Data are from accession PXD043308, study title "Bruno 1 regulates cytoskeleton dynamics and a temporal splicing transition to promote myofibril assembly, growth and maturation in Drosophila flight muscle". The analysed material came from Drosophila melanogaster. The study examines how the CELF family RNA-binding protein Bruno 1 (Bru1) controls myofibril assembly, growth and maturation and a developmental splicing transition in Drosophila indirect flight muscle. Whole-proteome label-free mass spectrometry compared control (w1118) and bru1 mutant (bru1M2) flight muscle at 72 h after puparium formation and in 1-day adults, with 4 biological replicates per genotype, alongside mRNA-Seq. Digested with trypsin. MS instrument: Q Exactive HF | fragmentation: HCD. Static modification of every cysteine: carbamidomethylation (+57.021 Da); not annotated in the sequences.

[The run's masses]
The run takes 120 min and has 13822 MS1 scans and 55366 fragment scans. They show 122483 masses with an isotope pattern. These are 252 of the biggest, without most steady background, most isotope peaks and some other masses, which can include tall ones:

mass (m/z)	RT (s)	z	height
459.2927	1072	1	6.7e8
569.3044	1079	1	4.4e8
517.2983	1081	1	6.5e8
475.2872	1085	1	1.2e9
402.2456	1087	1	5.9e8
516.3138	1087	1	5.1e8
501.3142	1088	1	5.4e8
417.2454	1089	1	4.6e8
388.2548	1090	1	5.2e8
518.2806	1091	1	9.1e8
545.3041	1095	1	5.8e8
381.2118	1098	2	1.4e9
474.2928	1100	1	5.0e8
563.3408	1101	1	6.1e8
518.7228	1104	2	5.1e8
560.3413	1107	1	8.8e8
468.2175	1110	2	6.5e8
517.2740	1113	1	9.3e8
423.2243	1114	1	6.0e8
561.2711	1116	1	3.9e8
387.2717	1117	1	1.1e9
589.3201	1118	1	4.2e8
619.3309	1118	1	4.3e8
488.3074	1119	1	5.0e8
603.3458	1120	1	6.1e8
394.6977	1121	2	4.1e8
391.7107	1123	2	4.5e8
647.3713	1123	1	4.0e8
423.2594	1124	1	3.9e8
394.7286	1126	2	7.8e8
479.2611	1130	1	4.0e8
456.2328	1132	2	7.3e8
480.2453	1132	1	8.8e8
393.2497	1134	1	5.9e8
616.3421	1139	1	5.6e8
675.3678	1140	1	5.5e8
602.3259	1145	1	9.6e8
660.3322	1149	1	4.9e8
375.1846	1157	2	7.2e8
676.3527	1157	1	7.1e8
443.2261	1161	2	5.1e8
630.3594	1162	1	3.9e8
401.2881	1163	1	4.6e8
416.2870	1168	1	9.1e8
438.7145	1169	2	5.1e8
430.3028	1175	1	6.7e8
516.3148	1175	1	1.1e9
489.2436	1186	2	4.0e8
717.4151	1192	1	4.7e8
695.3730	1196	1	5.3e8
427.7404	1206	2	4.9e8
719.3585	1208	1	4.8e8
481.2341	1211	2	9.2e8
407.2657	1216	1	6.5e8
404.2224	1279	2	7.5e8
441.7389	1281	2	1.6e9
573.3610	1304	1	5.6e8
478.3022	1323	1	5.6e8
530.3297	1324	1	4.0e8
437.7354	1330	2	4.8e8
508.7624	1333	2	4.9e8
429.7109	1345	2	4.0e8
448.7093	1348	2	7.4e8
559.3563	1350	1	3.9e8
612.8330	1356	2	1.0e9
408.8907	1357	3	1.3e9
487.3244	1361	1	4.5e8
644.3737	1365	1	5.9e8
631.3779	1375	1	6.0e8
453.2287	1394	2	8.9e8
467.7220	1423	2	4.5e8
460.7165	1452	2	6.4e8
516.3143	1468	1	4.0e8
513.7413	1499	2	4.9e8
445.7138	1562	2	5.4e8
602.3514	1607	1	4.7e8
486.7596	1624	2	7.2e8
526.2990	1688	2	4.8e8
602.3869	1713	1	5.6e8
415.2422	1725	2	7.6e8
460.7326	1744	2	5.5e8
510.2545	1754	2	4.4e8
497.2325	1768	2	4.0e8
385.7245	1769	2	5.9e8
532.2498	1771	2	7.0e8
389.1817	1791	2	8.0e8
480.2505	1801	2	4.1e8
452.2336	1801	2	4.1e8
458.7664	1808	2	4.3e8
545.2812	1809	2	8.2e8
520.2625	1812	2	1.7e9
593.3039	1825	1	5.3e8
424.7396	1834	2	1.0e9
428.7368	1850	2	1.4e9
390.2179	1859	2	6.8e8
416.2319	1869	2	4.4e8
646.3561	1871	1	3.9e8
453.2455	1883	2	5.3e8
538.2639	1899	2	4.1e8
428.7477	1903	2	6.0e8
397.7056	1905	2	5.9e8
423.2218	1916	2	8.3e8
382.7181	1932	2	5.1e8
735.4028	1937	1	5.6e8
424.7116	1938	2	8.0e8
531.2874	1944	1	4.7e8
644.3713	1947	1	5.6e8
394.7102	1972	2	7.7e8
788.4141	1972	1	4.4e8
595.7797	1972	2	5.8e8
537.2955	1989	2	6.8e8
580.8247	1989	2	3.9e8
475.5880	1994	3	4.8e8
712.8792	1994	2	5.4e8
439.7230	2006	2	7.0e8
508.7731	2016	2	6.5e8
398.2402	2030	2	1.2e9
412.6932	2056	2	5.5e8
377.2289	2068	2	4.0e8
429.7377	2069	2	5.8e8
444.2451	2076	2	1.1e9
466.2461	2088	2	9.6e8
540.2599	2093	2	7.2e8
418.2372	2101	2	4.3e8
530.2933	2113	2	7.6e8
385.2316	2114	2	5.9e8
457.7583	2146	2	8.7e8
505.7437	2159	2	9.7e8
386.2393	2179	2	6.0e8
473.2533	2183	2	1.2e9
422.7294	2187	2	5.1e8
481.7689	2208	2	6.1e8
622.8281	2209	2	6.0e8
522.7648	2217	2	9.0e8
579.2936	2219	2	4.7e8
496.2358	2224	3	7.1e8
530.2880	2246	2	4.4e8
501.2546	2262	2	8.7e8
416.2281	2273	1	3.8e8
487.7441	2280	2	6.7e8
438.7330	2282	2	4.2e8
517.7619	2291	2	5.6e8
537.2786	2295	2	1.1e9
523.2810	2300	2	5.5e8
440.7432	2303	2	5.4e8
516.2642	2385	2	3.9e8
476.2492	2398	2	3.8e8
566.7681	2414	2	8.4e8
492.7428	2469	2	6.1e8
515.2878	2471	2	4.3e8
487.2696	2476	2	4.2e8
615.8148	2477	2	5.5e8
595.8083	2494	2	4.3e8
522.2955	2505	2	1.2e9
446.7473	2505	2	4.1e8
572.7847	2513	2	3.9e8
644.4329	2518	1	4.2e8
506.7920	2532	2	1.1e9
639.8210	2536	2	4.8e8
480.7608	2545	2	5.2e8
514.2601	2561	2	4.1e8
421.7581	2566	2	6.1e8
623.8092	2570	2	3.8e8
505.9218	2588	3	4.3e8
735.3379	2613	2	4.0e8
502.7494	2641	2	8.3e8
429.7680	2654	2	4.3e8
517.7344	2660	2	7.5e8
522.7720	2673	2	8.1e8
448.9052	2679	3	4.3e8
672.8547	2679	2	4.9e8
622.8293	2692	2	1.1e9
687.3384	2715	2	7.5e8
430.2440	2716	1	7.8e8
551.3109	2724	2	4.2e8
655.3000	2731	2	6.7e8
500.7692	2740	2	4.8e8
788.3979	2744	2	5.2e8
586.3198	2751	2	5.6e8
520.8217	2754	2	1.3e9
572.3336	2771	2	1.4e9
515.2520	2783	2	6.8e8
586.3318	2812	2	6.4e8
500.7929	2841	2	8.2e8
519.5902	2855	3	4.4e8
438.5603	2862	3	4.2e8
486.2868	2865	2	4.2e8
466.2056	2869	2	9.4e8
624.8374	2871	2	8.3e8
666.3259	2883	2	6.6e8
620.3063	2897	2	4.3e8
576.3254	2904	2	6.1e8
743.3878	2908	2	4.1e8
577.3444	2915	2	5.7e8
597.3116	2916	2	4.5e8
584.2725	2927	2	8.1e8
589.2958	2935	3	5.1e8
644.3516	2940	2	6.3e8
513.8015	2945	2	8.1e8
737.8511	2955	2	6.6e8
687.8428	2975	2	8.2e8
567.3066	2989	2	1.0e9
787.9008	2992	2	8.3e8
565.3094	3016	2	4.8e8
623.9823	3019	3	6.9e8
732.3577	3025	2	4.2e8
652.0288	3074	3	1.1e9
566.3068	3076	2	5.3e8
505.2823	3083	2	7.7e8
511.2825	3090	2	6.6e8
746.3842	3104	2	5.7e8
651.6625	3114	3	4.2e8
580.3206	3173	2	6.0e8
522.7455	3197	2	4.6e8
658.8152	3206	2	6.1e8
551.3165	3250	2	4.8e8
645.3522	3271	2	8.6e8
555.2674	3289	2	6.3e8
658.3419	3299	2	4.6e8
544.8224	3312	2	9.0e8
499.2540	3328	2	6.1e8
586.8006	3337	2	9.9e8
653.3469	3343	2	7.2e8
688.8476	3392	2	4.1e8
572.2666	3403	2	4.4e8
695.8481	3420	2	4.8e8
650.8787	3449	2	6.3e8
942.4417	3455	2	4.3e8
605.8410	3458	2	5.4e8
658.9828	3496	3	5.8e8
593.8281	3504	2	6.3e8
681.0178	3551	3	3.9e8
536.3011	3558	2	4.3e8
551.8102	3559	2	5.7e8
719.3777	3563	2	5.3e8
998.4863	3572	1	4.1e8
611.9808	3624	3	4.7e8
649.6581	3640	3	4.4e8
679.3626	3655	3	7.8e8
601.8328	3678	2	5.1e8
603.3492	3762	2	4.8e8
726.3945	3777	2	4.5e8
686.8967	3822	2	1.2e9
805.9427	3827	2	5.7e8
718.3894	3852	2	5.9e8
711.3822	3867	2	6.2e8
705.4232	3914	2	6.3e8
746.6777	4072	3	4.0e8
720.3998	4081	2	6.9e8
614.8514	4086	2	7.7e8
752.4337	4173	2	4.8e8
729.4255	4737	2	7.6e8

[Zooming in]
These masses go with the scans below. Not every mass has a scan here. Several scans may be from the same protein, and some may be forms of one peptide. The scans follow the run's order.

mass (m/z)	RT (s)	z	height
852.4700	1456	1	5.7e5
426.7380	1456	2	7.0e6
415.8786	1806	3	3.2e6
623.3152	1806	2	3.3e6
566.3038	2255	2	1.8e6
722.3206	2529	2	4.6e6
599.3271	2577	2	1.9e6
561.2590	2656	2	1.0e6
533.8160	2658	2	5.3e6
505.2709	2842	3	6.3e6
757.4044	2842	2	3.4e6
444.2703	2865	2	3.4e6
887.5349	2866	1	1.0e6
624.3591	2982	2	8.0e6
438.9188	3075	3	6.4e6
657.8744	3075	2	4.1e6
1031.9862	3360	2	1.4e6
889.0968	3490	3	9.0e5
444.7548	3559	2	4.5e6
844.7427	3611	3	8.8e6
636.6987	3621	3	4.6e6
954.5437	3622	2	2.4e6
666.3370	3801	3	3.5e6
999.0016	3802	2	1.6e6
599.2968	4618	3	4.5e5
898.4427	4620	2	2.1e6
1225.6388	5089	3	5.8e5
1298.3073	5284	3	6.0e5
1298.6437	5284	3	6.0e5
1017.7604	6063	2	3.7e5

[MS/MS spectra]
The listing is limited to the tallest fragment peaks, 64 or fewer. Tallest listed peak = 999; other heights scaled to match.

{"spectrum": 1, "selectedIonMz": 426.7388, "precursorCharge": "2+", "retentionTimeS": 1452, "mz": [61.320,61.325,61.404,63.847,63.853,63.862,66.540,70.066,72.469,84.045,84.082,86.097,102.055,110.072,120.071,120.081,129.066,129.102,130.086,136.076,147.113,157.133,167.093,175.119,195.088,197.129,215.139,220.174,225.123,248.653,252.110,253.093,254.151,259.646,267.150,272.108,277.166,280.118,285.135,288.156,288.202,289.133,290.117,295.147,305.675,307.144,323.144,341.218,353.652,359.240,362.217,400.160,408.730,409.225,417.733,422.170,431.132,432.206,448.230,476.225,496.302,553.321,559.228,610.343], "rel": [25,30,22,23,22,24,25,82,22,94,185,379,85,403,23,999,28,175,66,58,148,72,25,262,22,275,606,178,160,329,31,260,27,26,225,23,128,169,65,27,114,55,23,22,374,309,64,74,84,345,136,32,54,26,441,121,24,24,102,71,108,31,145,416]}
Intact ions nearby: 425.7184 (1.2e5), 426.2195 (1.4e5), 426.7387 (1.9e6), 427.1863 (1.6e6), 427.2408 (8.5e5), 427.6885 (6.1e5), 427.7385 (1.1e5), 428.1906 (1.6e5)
ID: ELGGHAIR
Estimated probability: 99%
Fragment annotation:
ion	m/z
y(1)	175.119
y(2)	288.202
y(3)	359.240
y(4)	496.302
y(4)++	248.653
y(5)	553.321
y(5)++	277.166
y(6)	610.343
y(6)++	305.675
y(7)++	362.217
b(2)-H2O	225.123
b(5)-H2O	476.225
a(1)	102.055
a(2)	215.139
prec-H2O++	417.733
internal GH-CO	167.093
internal GH	195.088
internal GGH	252.110
internal GGHA	323.144
imm. E-H2O	84.045
imm. L/I	86.097
imm. H	110.072

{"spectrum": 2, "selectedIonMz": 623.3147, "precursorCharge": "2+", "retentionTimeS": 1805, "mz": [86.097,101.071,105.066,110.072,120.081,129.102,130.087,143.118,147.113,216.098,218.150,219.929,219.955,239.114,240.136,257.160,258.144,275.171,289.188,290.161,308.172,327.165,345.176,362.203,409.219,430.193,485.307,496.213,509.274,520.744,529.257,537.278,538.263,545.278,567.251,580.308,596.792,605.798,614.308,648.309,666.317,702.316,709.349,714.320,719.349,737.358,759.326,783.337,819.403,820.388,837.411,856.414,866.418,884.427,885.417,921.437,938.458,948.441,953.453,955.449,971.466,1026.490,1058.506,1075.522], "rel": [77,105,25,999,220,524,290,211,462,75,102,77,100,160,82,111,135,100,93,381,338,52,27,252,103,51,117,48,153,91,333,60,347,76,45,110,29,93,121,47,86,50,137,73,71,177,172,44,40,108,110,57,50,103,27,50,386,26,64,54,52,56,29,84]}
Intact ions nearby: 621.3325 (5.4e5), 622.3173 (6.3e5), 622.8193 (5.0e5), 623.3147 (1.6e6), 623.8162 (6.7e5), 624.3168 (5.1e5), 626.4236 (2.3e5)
ID: GIHTQEAFSQK
Estimated probability: 99%
Fragment annotation:
ion	m/z
y(1)	147.113
y(2)	275.171
y(3)	362.203
y(4)	509.274
y(5)	580.308
y(6)	709.349
y(7)	837.411
y(8)	938.458
y(9)	1075.522
y(9)++	538.263
b(3)	308.172
b(4)	409.219
b(5)	537.278
b(6)	666.317
b(7)	737.358
b(8)	884.427
b(9)	971.466
y(1)-H2O	129.102
y(1)-NH3	130.087
y(2)-H2O	257.160
y(2)-NH3	258.144
y(3)-NH3	345.176
y(7)-H2O	819.403
y(7)-NH3	820.388
y(8)-NH3	921.437
y(9)-H2O++	529.257
b(3)-H2O	290.161
b(6)-H2O	648.309
b(7)-H2O	719.349
b(8)-H2O	866.418
b(9)-H2O	953.453
a(2)	143.118
prec-H2O++	614.308
internal SQ	216.098
internal HT	239.114
internal TQEA	430.193
internal HTQE	496.213
imm. L/I	86.097
imm. Q	101.071
imm. H	110.072
imm. F	120.081

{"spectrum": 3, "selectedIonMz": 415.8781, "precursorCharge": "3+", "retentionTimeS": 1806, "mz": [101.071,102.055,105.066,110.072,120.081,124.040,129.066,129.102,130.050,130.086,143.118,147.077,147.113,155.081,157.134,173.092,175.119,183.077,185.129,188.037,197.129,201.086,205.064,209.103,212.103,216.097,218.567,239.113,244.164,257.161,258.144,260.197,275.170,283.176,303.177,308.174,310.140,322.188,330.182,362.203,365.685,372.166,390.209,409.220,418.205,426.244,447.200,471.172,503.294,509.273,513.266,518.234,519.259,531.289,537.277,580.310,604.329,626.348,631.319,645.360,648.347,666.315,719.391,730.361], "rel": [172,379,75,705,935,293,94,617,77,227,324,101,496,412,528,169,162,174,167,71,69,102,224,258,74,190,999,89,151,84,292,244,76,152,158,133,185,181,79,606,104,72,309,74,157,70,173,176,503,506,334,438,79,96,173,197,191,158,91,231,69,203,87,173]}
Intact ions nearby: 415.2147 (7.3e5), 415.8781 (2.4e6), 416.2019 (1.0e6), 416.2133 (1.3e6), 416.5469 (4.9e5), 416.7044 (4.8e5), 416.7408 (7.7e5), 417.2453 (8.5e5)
Same neutral mass as scan 2, in a different charge state and at about the same time. Recurring here: that scan's b(4), b(5), b(6), y(1), y(2), y(3), y(4) and y(5).
ID: GIHTQEAFSQK
Estimated probability: 99%
Fragment annotation:
ion	m/z
y(1)	147.113
y(2)	275.170
y(3)	362.203
y(4)	509.273
y(5)	580.310
b(3)	308.174
b(4)	409.220
b(5)	537.277
b(6)	666.315
y(1)-H2O	129.102
y(1)-NH3	130.086
y(2)-H2O	257.161
y(2)-NH3	258.144
y(3)-NH3++	173.092
b(5)-H2O	519.259
a(2)	143.118
imm. Q	101.071
imm. E	102.055
imm. H	110.072
imm. F	120.081

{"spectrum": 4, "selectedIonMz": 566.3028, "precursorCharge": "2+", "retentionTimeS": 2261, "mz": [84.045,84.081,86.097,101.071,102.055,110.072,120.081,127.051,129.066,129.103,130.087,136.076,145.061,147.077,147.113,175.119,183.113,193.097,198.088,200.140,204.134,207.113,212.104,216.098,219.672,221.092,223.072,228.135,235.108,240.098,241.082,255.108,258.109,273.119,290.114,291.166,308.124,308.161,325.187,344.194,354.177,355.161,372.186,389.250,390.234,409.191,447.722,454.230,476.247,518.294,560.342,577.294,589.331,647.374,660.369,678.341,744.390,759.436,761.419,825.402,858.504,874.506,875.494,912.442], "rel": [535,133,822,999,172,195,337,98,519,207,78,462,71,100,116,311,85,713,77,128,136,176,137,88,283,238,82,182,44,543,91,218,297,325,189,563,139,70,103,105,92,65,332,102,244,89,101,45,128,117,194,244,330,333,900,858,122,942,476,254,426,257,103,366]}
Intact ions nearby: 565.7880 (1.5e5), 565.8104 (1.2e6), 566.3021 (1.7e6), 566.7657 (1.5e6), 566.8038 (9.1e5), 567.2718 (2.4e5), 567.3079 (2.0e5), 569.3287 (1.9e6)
ID: EQINSGLVSGK
Estimated probability: 99%
Fragment annotation:
ion	m/z
y(1)	147.113
y(2)	204.134
y(3)	291.166
y(4)	390.234
y(6)	560.342
y(7)	647.374
y(8)	761.419
y(9)	874.506
b(2)	258.109
y(1)-H2O	129.103
y(1)-NH3	130.087
y(8)-NH3	744.390
b(2)-H2O	240.098
b(2)-NH3	241.082
a(1)	102.055
imm. E-H2O	84.045
imm. K-NH3	84.081
imm. L/I	86.097
imm. Q	101.071
Looks chimeric with: GSQVVAAETIR, 2+, precursor 565.81. Ions: b(2) 145.061, y(1) 175.119, b(3) 273.119, b(4) 372.186, y(3) 389.250, y(4) 518.294, y(5) 589.331, y(6) 660.369, y(7) 759.436, y(8) 858.504

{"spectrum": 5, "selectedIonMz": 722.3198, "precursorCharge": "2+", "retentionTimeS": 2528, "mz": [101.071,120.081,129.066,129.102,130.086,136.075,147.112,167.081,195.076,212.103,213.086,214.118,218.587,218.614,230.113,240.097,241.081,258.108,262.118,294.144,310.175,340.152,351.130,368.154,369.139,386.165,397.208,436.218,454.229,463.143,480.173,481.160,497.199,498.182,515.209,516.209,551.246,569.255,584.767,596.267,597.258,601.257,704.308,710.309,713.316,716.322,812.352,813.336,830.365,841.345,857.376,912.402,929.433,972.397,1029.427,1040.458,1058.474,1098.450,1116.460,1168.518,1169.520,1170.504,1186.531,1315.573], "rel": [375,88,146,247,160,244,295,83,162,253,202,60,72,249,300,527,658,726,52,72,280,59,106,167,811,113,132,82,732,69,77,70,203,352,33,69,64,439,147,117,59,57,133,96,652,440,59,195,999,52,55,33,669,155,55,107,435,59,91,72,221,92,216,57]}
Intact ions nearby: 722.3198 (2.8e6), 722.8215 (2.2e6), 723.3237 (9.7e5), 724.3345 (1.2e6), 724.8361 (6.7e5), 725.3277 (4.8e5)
ID: QEQEVNFDGSYK
Estimated probability: 99%
Fragment annotation:
ion	m/z
y(1)	147.112
y(2)	310.175
y(3)	397.208
y(4)	454.229
y(5)	569.255
y(6)	716.322
y(7)	830.365
y(8)	929.433
y(9)	1058.474
y(10)	1186.531
y(11)	1315.573
b(2)	258.108
b(3)	386.165
b(4)	515.209
y(1)-H2O	129.102
y(1)-NH3	130.086
y(4)-H2O	436.218
y(5)-H2O	551.246
y(7)-H2O	812.352
y(7)-NH3	813.336
y(8)-NH3	912.402
y(9)-H2O	1040.458
y(10)-H2O	1168.518
y(10)-H2O++	584.767
b(2)-H2O	240.097
b(2)-NH3	241.081
b(3)-H2O	368.154
b(3)-NH3	369.139
b(4)-H2O	497.199
b(4)-NH3	498.182
b(5)-H2O	596.267
b(6)-H2O	710.309
b(7)-H2O	857.376
b(8)-H2O	972.397
b(9)-H2O	1029.427
b(10)-H2O	1116.460
a(1)	101.071
a(2)	230.113
prec-H2O++	713.316
internal VN	214.118
internal NF	262.118
imm. F	120.081
imm. Y	136.075

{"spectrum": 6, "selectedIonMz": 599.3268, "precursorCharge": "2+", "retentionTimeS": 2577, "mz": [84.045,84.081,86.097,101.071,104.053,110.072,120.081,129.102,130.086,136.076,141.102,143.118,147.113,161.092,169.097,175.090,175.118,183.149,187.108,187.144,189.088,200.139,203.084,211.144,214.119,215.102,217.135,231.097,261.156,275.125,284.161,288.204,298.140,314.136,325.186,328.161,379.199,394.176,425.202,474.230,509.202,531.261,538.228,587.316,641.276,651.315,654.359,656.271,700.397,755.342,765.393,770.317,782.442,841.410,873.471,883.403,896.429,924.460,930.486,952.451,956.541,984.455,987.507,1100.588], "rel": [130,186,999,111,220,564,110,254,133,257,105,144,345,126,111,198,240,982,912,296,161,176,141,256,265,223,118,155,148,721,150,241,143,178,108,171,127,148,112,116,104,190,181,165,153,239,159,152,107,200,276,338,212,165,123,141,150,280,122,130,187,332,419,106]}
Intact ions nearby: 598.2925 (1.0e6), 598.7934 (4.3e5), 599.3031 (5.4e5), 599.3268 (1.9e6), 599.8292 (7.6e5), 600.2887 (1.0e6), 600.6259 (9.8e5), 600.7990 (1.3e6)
ID: PINDAAQEVIK
Estimated probability: 65%
Fragment annotation:
ion	m/z
y(1)	147.113
y(8)	873.471
y(9)	987.507
y(10)	1100.588
b(2)	211.144
b(3)	325.186
y(1)-H2O	129.102
y(1)-NH3	130.086
a(2)	183.149
imm. E-H2O	84.045
imm. K-NH3	84.081
imm. L/I	86.097
imm. Q	101.071

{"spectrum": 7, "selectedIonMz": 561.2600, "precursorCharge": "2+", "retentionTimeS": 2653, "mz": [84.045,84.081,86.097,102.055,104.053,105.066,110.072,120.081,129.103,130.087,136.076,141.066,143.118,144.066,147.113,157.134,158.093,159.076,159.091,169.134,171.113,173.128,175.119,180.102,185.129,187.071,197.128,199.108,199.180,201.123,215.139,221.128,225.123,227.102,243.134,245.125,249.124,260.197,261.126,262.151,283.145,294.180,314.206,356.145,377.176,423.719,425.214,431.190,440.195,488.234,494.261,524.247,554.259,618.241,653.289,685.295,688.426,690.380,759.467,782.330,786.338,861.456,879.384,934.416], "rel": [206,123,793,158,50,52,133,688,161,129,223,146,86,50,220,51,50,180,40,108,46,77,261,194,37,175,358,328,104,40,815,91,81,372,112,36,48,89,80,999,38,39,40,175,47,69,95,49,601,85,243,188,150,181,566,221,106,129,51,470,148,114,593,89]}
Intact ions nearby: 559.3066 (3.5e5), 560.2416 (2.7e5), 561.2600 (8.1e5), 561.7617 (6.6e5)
ID: ELPEEFDSR
Estimated probability: 99%
Fragment annotation:
ion	m/z
y(1)	175.119
y(2)	262.151
y(3)	377.176
y(4)	524.247
y(5)	653.289
y(6)	782.330
y(7)	879.384
y(7)++	440.195
b(2)	243.134
y(1)-NH3	158.093
y(2)-NH3	245.125
y(7)-H2O++	431.190
b(2)-H2O	225.123
a(1)	102.055
a(2)	215.139
internal PE-CO	199.108
internal PE	227.102
internal PEE	356.145
internal PEEFD	618.241
imm. E-H2O	84.045
imm. L/I	86.097
imm. F	120.081

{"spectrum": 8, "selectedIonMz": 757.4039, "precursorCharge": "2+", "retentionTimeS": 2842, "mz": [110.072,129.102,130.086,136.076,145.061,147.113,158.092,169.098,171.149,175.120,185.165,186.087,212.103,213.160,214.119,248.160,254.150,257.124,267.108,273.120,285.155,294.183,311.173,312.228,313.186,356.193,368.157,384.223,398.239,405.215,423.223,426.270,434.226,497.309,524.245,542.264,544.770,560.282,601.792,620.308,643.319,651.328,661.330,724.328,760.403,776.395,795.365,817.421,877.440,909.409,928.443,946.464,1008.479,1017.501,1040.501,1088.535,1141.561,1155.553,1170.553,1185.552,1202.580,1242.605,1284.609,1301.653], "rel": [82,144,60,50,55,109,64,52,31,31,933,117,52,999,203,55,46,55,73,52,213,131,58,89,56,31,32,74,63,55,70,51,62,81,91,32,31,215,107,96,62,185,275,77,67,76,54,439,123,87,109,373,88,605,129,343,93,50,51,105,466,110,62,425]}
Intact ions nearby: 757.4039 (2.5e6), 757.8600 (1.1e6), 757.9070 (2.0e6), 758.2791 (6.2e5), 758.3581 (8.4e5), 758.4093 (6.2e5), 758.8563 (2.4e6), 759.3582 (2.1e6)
ID: IVVNAAEGVTHEFK
Estimated probability: 99%
Fragment annotation:
ion	m/z
y(1)	147.113
y(2)	294.183
y(3)	423.223
y(4)	560.282
y(5)	661.330
y(6)	760.403
y(7)	817.421
y(8)	946.464
y(9)	1017.501
y(10)	1088.535
y(10)++	544.770
y(11)	1202.580
y(11)++	601.792
y(12)	1301.653
y(12)++	651.328
b(2)	213.160
b(3)	312.228
b(4)	426.270
b(5)	497.309
y(1)-H2O	129.102
y(1)-NH3	130.086
y(3)-H2O	405.215
y(5)-H2O	643.319
y(8)-H2O	928.443
y(11)-NH3	1185.552
a(2)	185.165
internal NA-CO	158.092
internal NA	186.087
internal VN	214.119
internal NAA	257.124
internal HE	267.108
internal VNA	285.155
internal VVN	313.186
internal VNAA	356.193
internal THE	368.157
internal VVNA	384.223
imm. H	110.072

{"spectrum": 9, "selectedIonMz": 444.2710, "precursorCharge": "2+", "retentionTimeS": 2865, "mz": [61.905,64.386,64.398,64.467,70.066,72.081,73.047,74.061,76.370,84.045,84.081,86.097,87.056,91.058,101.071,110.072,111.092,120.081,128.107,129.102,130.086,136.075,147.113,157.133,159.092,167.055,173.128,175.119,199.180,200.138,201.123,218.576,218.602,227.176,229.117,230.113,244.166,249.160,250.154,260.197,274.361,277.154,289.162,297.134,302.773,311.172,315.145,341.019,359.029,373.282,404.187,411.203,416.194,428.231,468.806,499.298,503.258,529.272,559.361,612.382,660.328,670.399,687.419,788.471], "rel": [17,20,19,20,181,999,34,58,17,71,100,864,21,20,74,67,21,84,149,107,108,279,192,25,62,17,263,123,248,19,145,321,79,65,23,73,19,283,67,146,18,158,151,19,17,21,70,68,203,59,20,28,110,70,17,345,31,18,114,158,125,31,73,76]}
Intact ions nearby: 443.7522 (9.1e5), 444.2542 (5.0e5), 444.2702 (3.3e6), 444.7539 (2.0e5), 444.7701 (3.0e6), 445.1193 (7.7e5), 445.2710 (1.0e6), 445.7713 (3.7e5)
ID: VTQWILK
Estimated probability: 99%
Fragment annotation:
ion	m/z
y(1)	147.113
y(2)	260.197
y(3)	373.282
y(4)	559.361
y(5)	687.419
y(6)	788.471
b(2)	201.123
y(1)-H2O	129.102
y(1)-NH3	130.086
b(3)-H2O	311.172
a(2)	173.128
internal IL-CO	199.180
internal IL	227.176
internal TQ	230.113
internal QW	315.145
internal TQW	416.194
internal QWI	428.231
imm. V	72.081
imm. T	74.061
imm. Q-NH3	84.045
imm. K-NH3	84.081
imm. L/I	86.097
imm. Q	101.071
imm. W	159.092

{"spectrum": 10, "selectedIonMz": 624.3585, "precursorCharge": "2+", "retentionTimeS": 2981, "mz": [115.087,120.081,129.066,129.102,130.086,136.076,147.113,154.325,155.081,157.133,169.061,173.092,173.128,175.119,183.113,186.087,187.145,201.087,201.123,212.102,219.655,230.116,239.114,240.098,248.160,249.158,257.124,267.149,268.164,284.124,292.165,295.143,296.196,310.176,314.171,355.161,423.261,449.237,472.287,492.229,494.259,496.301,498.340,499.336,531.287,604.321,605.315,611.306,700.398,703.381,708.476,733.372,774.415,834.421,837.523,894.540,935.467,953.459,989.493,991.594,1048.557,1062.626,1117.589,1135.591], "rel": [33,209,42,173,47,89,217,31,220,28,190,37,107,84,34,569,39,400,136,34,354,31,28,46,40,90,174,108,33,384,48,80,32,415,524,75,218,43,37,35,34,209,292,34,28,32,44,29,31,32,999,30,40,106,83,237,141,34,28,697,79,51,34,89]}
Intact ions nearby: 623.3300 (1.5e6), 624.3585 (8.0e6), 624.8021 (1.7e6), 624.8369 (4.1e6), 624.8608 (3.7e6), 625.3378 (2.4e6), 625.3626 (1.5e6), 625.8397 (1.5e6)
ID: GQAPGEPIPIIR
Estimated probability: 99%
Fragment annotation:
ion	m/z
y(1)	175.119
y(4)	498.340
y(6)	708.476
y(7)	837.523
y(8)	894.540
y(9)	991.594
y(9)++	496.301
y(10)	1062.626
b(2)	186.087
b(3)	257.124
b(2)-NH3	169.061
b(3)-H2O	239.114
b(3)-NH3	240.098
internal PG	155.081
internal PGE	284.124
internal APGE	355.161
internal PGEPI	494.259
Looks chimeric with: ISLTTQLEDTK, 2+, precursor 624.84. Ions: y(1) 147.113, b(2) 201.123, y(2) 248.160, y(4) 492.229, y(5) 605.315, y(6) 733.372, y(7) 834.421, y(8) 935.467, y(9) 1048.557, y(10) 1135.591

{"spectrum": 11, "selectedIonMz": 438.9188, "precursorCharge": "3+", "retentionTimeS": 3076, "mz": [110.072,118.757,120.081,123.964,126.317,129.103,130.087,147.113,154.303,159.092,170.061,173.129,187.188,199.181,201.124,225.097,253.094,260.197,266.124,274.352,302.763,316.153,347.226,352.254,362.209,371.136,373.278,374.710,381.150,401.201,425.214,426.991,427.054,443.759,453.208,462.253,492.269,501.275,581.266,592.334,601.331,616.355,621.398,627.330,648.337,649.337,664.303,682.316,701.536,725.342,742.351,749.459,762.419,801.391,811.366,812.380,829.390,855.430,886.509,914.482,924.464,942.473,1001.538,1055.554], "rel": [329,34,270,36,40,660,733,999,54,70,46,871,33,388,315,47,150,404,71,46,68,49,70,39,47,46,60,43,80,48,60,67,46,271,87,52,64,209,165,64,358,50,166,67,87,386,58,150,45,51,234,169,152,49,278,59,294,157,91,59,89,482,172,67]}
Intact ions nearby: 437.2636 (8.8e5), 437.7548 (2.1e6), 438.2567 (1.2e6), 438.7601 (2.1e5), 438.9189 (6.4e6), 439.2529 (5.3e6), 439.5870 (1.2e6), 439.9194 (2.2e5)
ID: ISLDHQTFLIK
Estimated probability: 99%
Fragment annotation:
ion	m/z
y(1)	147.113
y(2)	260.197
y(3)	373.278
y(5)	621.398
y(6)	749.459
y(7)	886.509
y(7)++	443.759
y(8)	1001.538
y(8)++	501.275
y(10)++	601.331
b(2)	201.124
b(8)	942.473
b(9)	1055.554
y(1)-H2O	129.103
y(1)-NH3	130.087
y(8)-H2O++	492.269
y(10)-H2O++	592.334
b(8)-H2O	924.464
a(2)	173.129
internal DH-CO	225.097
internal DH	253.094
internal HQ	266.124
internal SLD	316.153
internal TFL	362.209
internal DHQ	381.150
internal SLDH	453.208
imm. H	110.072
imm. F	120.081

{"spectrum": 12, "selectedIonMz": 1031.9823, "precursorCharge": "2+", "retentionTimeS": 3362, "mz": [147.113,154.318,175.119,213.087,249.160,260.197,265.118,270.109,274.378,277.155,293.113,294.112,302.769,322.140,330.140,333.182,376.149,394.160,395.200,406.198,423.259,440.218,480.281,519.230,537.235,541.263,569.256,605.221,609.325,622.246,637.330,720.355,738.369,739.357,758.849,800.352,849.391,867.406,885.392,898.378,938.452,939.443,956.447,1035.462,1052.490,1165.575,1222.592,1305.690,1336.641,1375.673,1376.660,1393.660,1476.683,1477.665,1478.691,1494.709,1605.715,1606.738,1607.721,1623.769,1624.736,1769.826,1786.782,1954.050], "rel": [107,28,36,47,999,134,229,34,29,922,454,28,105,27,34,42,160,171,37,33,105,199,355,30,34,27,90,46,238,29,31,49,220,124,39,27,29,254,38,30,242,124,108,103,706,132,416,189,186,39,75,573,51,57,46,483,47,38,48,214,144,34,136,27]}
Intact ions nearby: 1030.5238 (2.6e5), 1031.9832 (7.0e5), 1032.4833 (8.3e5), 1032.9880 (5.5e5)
ID: YLYETGNGINAEEEGYLK
Estimated probability: 99%
Fragment annotation:
ion	m/z
y(1)	147.113
y(2)	260.197
y(3)	423.259
y(4)	480.281
y(5)	609.325
y(6)	738.369
y(7)	867.406
y(8)	938.452
y(9)	1052.490
y(10)	1165.575
y(11)	1222.592
y(12)	1336.641
y(13)	1393.660
y(14)	1494.709
b(2)	277.155
b(3)	440.218
b(4)	569.256
y(6)-H2O	720.355
y(7)-H2O	849.391
y(9)-NH3	1035.462
y(14)-H2O	1476.683
y(14)-NH3	1477.665
y(15)-NH3	1606.738
y(16)-NH3++	885.392
a(2)	249.160
a(4)	541.263
internal YE-CO	265.118
internal YE	293.113
internal TGNG	330.140
internal YET-H2O	376.149
internal YET	394.160
internal LYE	406.198

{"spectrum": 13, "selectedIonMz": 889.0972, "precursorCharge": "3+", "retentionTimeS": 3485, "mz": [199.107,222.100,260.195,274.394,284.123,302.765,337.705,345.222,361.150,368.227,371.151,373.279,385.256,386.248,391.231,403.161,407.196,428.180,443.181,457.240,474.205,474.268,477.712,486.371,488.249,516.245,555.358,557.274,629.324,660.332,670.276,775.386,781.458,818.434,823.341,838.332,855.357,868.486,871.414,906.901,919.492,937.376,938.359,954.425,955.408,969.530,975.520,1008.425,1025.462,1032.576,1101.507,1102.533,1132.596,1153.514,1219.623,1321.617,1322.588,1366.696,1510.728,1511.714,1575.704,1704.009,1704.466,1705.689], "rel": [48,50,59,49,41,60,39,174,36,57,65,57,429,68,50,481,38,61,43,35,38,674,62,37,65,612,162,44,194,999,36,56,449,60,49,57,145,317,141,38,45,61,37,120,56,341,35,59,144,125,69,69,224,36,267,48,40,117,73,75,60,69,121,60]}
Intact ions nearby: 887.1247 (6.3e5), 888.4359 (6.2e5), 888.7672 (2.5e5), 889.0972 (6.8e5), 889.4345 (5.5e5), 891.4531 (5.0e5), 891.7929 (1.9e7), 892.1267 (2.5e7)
ID: NPGTDNAGQVAQGSFSYTSPEGIPIR at M+2
Estimated probability: 99%
Fragment annotation:
ion	m/z
y(3)	385.256
y(5)	555.358
y(7)	781.458
y(7)++	391.231
y(8)	868.486
y(9)	969.530
y(10)	1132.596
y(11)	1219.623
y(12)	1366.696
b(7)	670.276
b(9)	855.357
b(10)	954.425
b(11)	1025.462
b(12)	1153.514
y(3)-NH3	368.227
b(9)-NH3	838.332
b(11)-NH3	1008.425
internal PEG	284.123

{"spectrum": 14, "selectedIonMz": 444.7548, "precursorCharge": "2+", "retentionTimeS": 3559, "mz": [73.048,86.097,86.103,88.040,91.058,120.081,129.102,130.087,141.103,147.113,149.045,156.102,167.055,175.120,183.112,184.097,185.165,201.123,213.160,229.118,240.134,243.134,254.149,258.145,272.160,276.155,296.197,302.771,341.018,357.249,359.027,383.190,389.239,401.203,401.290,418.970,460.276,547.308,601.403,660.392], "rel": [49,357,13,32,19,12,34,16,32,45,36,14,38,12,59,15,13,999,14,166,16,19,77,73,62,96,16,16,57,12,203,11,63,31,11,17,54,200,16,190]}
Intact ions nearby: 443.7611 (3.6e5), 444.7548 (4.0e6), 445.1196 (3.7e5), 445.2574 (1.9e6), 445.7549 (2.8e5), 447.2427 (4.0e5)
ID: DLLSALEK
Estimated probability: 99%
Fragment annotation:
ion	m/z
y(1)	147.113
y(2)	276.155
y(3)	389.239
y(4)	460.276
y(5)	547.308
y(6)	660.392
b(2)	229.118
y(1)-H2O	129.102
y(1)-NH3	130.087
y(2)-H2O	258.145
a(1)	88.040
a(2)	201.123
internal LE	243.134
internal LSA-H2O	254.149
internal LSA	272.160
internal SALE	401.203
imm. L/I	86.097

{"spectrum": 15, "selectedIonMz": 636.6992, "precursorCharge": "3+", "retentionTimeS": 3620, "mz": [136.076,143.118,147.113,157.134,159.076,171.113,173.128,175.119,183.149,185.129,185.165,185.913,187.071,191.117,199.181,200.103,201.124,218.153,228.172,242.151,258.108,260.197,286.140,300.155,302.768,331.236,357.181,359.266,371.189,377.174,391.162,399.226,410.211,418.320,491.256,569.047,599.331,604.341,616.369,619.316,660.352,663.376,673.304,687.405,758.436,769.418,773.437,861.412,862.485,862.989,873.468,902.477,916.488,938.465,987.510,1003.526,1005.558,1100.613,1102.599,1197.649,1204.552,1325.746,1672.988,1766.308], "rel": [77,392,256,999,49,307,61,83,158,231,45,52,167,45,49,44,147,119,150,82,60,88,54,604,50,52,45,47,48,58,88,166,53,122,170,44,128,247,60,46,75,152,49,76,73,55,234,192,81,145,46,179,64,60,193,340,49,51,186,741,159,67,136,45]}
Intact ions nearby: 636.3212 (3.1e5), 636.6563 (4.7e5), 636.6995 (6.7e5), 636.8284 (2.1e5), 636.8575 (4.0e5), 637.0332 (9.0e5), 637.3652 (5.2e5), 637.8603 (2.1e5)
ID: AIGEIVKPINDAAQEVIK
Estimated probability: 99%
Fragment annotation:
ion	m/z
y(1)	147.113
y(2)	260.197
y(3)	359.266
y(5)	616.369
y(6)	687.405
y(7)	758.436
y(8)	873.468
y(9)	987.510
y(11)	1197.649
y(11)++	599.331
y(12)	1325.746
y(12)++	663.376
y(16)++	862.485
b(2)	185.129
b(3)	242.151
b(4)	371.189
a(2)	157.134
internal DAA	258.108
internal IGE	300.155
internal GEIV	399.226
y(16)++ iso1	862.989
Looks chimeric with: FAERLDEVEDVLTTNR, 3+, precursor 636.32. Ions: y(1) 175.119, y(4) 491.256, y(5) 604.341, b(7) 861.412, b(10) 1204.552

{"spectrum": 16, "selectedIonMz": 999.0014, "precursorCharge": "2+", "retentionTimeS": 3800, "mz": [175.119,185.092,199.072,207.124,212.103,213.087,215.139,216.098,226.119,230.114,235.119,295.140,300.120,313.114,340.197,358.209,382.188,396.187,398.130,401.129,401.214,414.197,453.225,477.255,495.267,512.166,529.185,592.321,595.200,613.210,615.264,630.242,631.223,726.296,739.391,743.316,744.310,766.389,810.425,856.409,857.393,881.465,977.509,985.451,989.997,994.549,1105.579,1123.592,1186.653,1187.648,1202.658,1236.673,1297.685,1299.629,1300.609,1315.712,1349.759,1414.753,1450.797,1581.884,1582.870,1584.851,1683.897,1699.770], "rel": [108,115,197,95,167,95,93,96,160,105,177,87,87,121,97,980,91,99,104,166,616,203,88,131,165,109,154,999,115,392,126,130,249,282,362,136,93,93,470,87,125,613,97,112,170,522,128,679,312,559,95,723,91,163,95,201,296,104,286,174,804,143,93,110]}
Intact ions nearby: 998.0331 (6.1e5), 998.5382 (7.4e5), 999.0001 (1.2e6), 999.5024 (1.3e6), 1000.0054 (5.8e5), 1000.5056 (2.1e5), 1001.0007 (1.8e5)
ID: QSDSETLLELAAFPHPNK
Estimated probability: 99%
Fragment annotation:
ion	m/z
y(3)	358.209
y(4)	495.267
y(5)	592.321
y(6)	739.391
y(7)	810.425
y(8)	881.465
y(9)	994.549
y(10)	1123.592
y(11)	1236.673
y(12)	1349.759
y(13)	1450.797
b(2)	216.098
y(3)-H2O	340.197
y(4)-H2O	477.255
y(10)-H2O	1105.579
b(2)-NH3	199.072
b(3)-H2O	313.114
b(4)-NH3	401.129
b(5)-H2O	529.185
b(6)-H2O	630.242
b(6)-NH3	631.223
b(7)-H2O	743.316
b(7)-NH3	744.310
b(8)-H2O	856.409
b(8)-NH3	857.393
b(9)-H2O	985.451
prec-H2O++	989.997
internal PH-CO	207.124
internal PN	212.103
internal TL	215.139
internal PH	235.119
internal FPH	382.188
internal AFPH	453.225

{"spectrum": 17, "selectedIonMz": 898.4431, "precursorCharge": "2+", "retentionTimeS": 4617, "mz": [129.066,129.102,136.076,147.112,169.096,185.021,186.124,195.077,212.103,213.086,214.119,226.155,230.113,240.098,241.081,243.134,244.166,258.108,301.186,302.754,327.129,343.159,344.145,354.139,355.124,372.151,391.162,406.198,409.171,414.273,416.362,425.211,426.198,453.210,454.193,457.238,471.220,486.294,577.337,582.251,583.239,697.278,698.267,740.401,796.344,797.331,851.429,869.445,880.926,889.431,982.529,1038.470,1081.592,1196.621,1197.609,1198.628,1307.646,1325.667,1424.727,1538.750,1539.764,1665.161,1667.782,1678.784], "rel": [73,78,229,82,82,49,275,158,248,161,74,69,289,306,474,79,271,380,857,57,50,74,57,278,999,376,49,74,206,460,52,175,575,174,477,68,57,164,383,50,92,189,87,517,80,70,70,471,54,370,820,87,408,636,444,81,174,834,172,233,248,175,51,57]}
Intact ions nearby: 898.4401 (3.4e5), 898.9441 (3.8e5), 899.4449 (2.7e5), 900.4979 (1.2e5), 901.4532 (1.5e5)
ID: QENVEDVLEYYLGPK
Estimated probability: 99%
Fragment annotation:
ion	m/z
y(1)	147.112
y(2)	244.166
y(3)	301.186
y(4)	414.273
y(5)	577.337
y(6)	740.401
y(7)	869.445
y(8)	982.529
y(9)	1081.592
y(10)	1196.621
y(11)	1325.667
y(12)	1424.727
y(13)	1538.750
b(2)	258.108
b(3)	372.151
b(4)	471.220
y(1)-H2O	129.102
y(2)-H2O	226.155
y(7)-H2O	851.429
y(11)-H2O	1307.646
b(2)-H2O	240.098
b(2)-NH3	241.081
b(3)-H2O	354.139
b(3)-NH3	355.124
b(4)-H2O	453.210
b(4)-NH3	454.193
b(5)-H2O	582.251
b(5)-NH3	583.239
b(6)-H2O	697.278
b(6)-NH3	698.267
b(7)-H2O	796.344
b(7)-NH3	797.331
b(9)-H2O	1038.470
a(2)	230.113
prec-H2O++	889.431
internal NV-CO	186.124
internal NV	214.119
internal LE	243.134
internal ENV	343.159
internal VED	344.145
internal LEY	406.198
imm. Y	136.076
y(13) iso1	1539.764

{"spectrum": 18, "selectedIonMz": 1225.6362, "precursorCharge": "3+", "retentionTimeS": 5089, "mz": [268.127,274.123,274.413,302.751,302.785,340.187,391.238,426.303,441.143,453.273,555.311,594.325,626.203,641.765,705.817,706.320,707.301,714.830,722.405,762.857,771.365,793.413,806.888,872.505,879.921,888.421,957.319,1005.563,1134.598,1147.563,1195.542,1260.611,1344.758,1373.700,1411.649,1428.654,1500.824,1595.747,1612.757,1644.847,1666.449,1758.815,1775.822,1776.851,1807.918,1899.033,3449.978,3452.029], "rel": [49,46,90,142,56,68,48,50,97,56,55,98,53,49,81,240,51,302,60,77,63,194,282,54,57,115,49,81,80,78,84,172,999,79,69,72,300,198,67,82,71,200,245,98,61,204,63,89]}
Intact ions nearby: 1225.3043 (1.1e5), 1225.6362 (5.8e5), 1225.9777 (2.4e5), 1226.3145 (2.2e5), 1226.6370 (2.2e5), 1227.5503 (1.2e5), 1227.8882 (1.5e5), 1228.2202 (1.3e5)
ID: QFSSHHLFLDTDLAYPTSIGVPLELVAQGFAATK at M+1
Estimated probability: 90%
Fragment annotation:
ion	m/z
y(6)	594.325
y(8)	793.413
y(10)	1005.563
y(11)	1134.598
y(13)	1344.758
y(14)++	722.405
y(15)	1500.824
y(19)	1899.033
b(12)	1428.654
b(12)++	714.830
b(13)++	771.365
b(14)	1612.757
b(14)++	806.888
b(15)	1775.822
b(15)++	888.421
b(6)-NH3	707.301
b(10)-NH3	1195.542
b(12)-NH3	1411.649
b(12)-H2O++	705.817
b(12)-NH3++	706.320
b(13)-NH3++	762.857
b(14)-NH3	1595.747
b(15)-NH3	1758.815
b(15)-NH3++	879.921
internal PTSIGV	555.311

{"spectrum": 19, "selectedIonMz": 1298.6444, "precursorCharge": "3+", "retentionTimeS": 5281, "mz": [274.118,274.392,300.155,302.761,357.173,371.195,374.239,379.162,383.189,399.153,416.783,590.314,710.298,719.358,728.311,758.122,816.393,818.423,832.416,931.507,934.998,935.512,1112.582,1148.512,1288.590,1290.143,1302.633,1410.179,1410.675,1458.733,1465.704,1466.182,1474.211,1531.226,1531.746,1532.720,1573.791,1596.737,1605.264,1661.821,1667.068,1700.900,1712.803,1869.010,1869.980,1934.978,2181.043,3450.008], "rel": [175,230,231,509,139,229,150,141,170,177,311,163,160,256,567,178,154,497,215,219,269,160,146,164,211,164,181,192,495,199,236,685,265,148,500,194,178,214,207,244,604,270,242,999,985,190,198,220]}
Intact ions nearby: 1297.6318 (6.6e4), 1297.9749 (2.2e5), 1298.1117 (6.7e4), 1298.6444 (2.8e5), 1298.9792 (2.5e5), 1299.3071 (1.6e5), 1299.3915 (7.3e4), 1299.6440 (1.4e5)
ID: VALDATNFLQTNYFINEDHLNGFWHIVESEINK at M+2
Estimated probability: 80%
Fragment annotation:
ion	m/z
y(3)	374.239
y(5)	590.314
y(6)	719.358
y(7)	818.423
y(8)	931.507
y(12)	1458.733
y(18)	2181.043
y(21)++	1302.633
y(23)++	1410.179
y(24)++	1474.211
b(8)	832.416
y(24)-NH3++	1465.704
internal ALD	300.155
internal ALDA	371.195
internal TNY	379.162
y(23)++ iso1	1410.675

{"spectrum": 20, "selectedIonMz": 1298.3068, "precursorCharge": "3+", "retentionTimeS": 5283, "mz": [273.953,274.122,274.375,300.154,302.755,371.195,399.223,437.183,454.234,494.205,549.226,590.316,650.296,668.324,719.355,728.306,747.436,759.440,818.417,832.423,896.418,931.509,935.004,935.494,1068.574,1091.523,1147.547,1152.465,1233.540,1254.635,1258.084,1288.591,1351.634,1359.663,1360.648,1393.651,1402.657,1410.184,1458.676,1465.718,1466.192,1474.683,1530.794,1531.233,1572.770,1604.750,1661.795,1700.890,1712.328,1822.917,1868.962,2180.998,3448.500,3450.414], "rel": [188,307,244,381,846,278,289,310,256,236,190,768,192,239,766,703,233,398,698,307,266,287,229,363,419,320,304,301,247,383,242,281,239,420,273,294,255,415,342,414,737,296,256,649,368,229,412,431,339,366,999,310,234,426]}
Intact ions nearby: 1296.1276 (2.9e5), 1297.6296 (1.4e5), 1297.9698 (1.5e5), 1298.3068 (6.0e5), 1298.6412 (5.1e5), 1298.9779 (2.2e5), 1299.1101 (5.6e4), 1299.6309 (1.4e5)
ID: VALDATNFLQ[Deamidated]TNYFINEDHLNGFWHIVESEINK
Estimated probability: 80%
Other contenders: VALDATNFLQTN[Deamidated]YFINEDHLNGFWHIVESEINK (prob. 10%); VALDATNFLQTNYFIN[Deamidated]EDHLNGFWHIVESEINK (prob. 5%)
Positional isomers that this scan does not fully resolve.
Fragment annotation for the leading candidate:
ion	m/z
y(5)	590.316
y(6)	719.355
y(7)	818.417
y(8)	931.509
y(9)	1068.574
y(10)	1254.635
y(13)	1572.770
y(15)	1822.917
y(18)	2180.998
y(19)++	1147.547
y(22)++	1359.663
y(23)++	1410.184
y(24)++	1474.683
y(25)++	1531.233
y(26)++	1604.750
y(27)++	1661.795
y(28)++	1712.328
b(4)	399.223
b(8)	832.423
y(24)-H2O++	1465.718
y(24)-NH3++	1466.192
b(7)-NH3	668.324
internal ALD	300.154
internal ALDA	371.195

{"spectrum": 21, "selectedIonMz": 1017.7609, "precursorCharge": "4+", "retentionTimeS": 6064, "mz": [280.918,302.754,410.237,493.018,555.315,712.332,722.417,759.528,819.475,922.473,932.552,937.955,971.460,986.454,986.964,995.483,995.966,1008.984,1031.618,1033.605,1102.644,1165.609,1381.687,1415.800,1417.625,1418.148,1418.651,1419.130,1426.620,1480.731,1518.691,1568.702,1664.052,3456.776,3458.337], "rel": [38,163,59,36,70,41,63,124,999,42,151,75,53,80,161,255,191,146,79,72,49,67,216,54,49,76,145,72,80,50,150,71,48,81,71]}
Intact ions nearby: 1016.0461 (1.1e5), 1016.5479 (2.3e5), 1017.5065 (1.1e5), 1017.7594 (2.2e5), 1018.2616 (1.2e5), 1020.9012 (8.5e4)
ID: STYPGSSDHVIDFQSWIGSLTHSFDSLAVLPSILSFR at M+1
Estimated probability: 60%
Fragment annotation:
ion	m/z
y(6)	722.417
y(7)	819.475
y(7)++	410.237
y(8)	932.552
y(9)	1031.618
y(10)	1102.644
b(26)++	1426.620
b(28)++	1518.691
y(31)-H2O	3456.776
b(26)-H2O++	1417.625

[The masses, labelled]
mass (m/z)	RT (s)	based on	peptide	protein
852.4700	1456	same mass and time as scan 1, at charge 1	ELGGHAIR	CtsB
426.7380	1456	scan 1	ELGGHAIR	CtsB
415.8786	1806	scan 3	GIHTQEAFSQK	apolpp
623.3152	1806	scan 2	GIHTQEAFSQK	apolpp
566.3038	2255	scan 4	EQINSGLVSGK	apolpp
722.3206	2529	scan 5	QEQEVNFDGSYK	Cpr49Aa
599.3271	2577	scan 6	PINDAAQEVIK (uncertain)	apolpp, if the peptide is right
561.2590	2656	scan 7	ELPEEFDSR	CtsB
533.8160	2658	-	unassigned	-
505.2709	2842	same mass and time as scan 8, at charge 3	IVVNAAEGVTHEFK	apolpp
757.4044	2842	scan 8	IVVNAAEGVTHEFK	apolpp
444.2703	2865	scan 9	VTQWILK	apolpp
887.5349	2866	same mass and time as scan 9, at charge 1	VTQWILK	apolpp
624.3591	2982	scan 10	GQAPGEPIPIIR	Cpr49Aa
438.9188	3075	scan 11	ISLDHQTFLIK	apolpp
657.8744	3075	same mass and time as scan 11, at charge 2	ISLDHQTFLIK	apolpp
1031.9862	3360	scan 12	YLYETGNGINAEEEGYLK	Cpr49Aa
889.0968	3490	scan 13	NPGTDNAGQVAQGSFSYTSPEGIPIR at M+2	Cpr49Aa
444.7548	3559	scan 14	DLLSALEK	apolpp
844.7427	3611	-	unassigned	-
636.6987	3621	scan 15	AIGEIVKPINDAAQEVIK	apolpp
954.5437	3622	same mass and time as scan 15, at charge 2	AIGEIVKPINDAAQEVIK	apolpp
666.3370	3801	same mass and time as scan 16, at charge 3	QSDSETLLELAAFPHPNK	apolpp
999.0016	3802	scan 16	QSDSETLLELAAFPHPNK	apolpp
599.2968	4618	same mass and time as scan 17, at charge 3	QENVEDVLEYYLGPK	apolpp
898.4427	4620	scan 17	QENVEDVLEYYLGPK	apolpp
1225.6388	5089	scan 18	QFSSHHLFLDTDLAYPTSIGVPLELVAQGFAATK at M+1	apolpp
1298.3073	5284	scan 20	VALDATNFLQ[Deamidated]TNYFINEDHLNGFWHIVESEINK (site uncertain)	apolpp
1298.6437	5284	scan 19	VALDATNFLQTNYFINEDHLNGFWHIVESEINK at M+2 (uncertain)	apolpp, if the peptide is right
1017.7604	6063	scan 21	STYPGSSDHVIDFQSWIGSLTHSFDSLAVLPSILSFR at M+1 (uncertain)	apolpp, if the peptide is right

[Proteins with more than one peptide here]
- Scans 1 and 7: 2 peptides of Cathepsin B, isoform A (CtsB, Q9VY87). These scans cover residues 86-94 and 280-287 of its 340 residues.
- Scans 2, 3, 4, 8, 9, 11, 14, 15, 16, 17, 18 and 20: 11 peptides of Apolipophorins (apolpp, Q9V496). These scans cover residues 196-206, 333-350, 663-677, 780-813, 999-1009, 1160-1170, 1371-1377, 2401-2433, 2574-2581 and 2592-2623 of its 3351 residues. Scans 6, 19 and 21 may belong here too.
- Scans 5, 10, 12 and 13: 4 peptides of Cuticular protein 49Aa (Cpr49Aa, A8DRW0). These scans cover residues 24-91 of its 144 residues.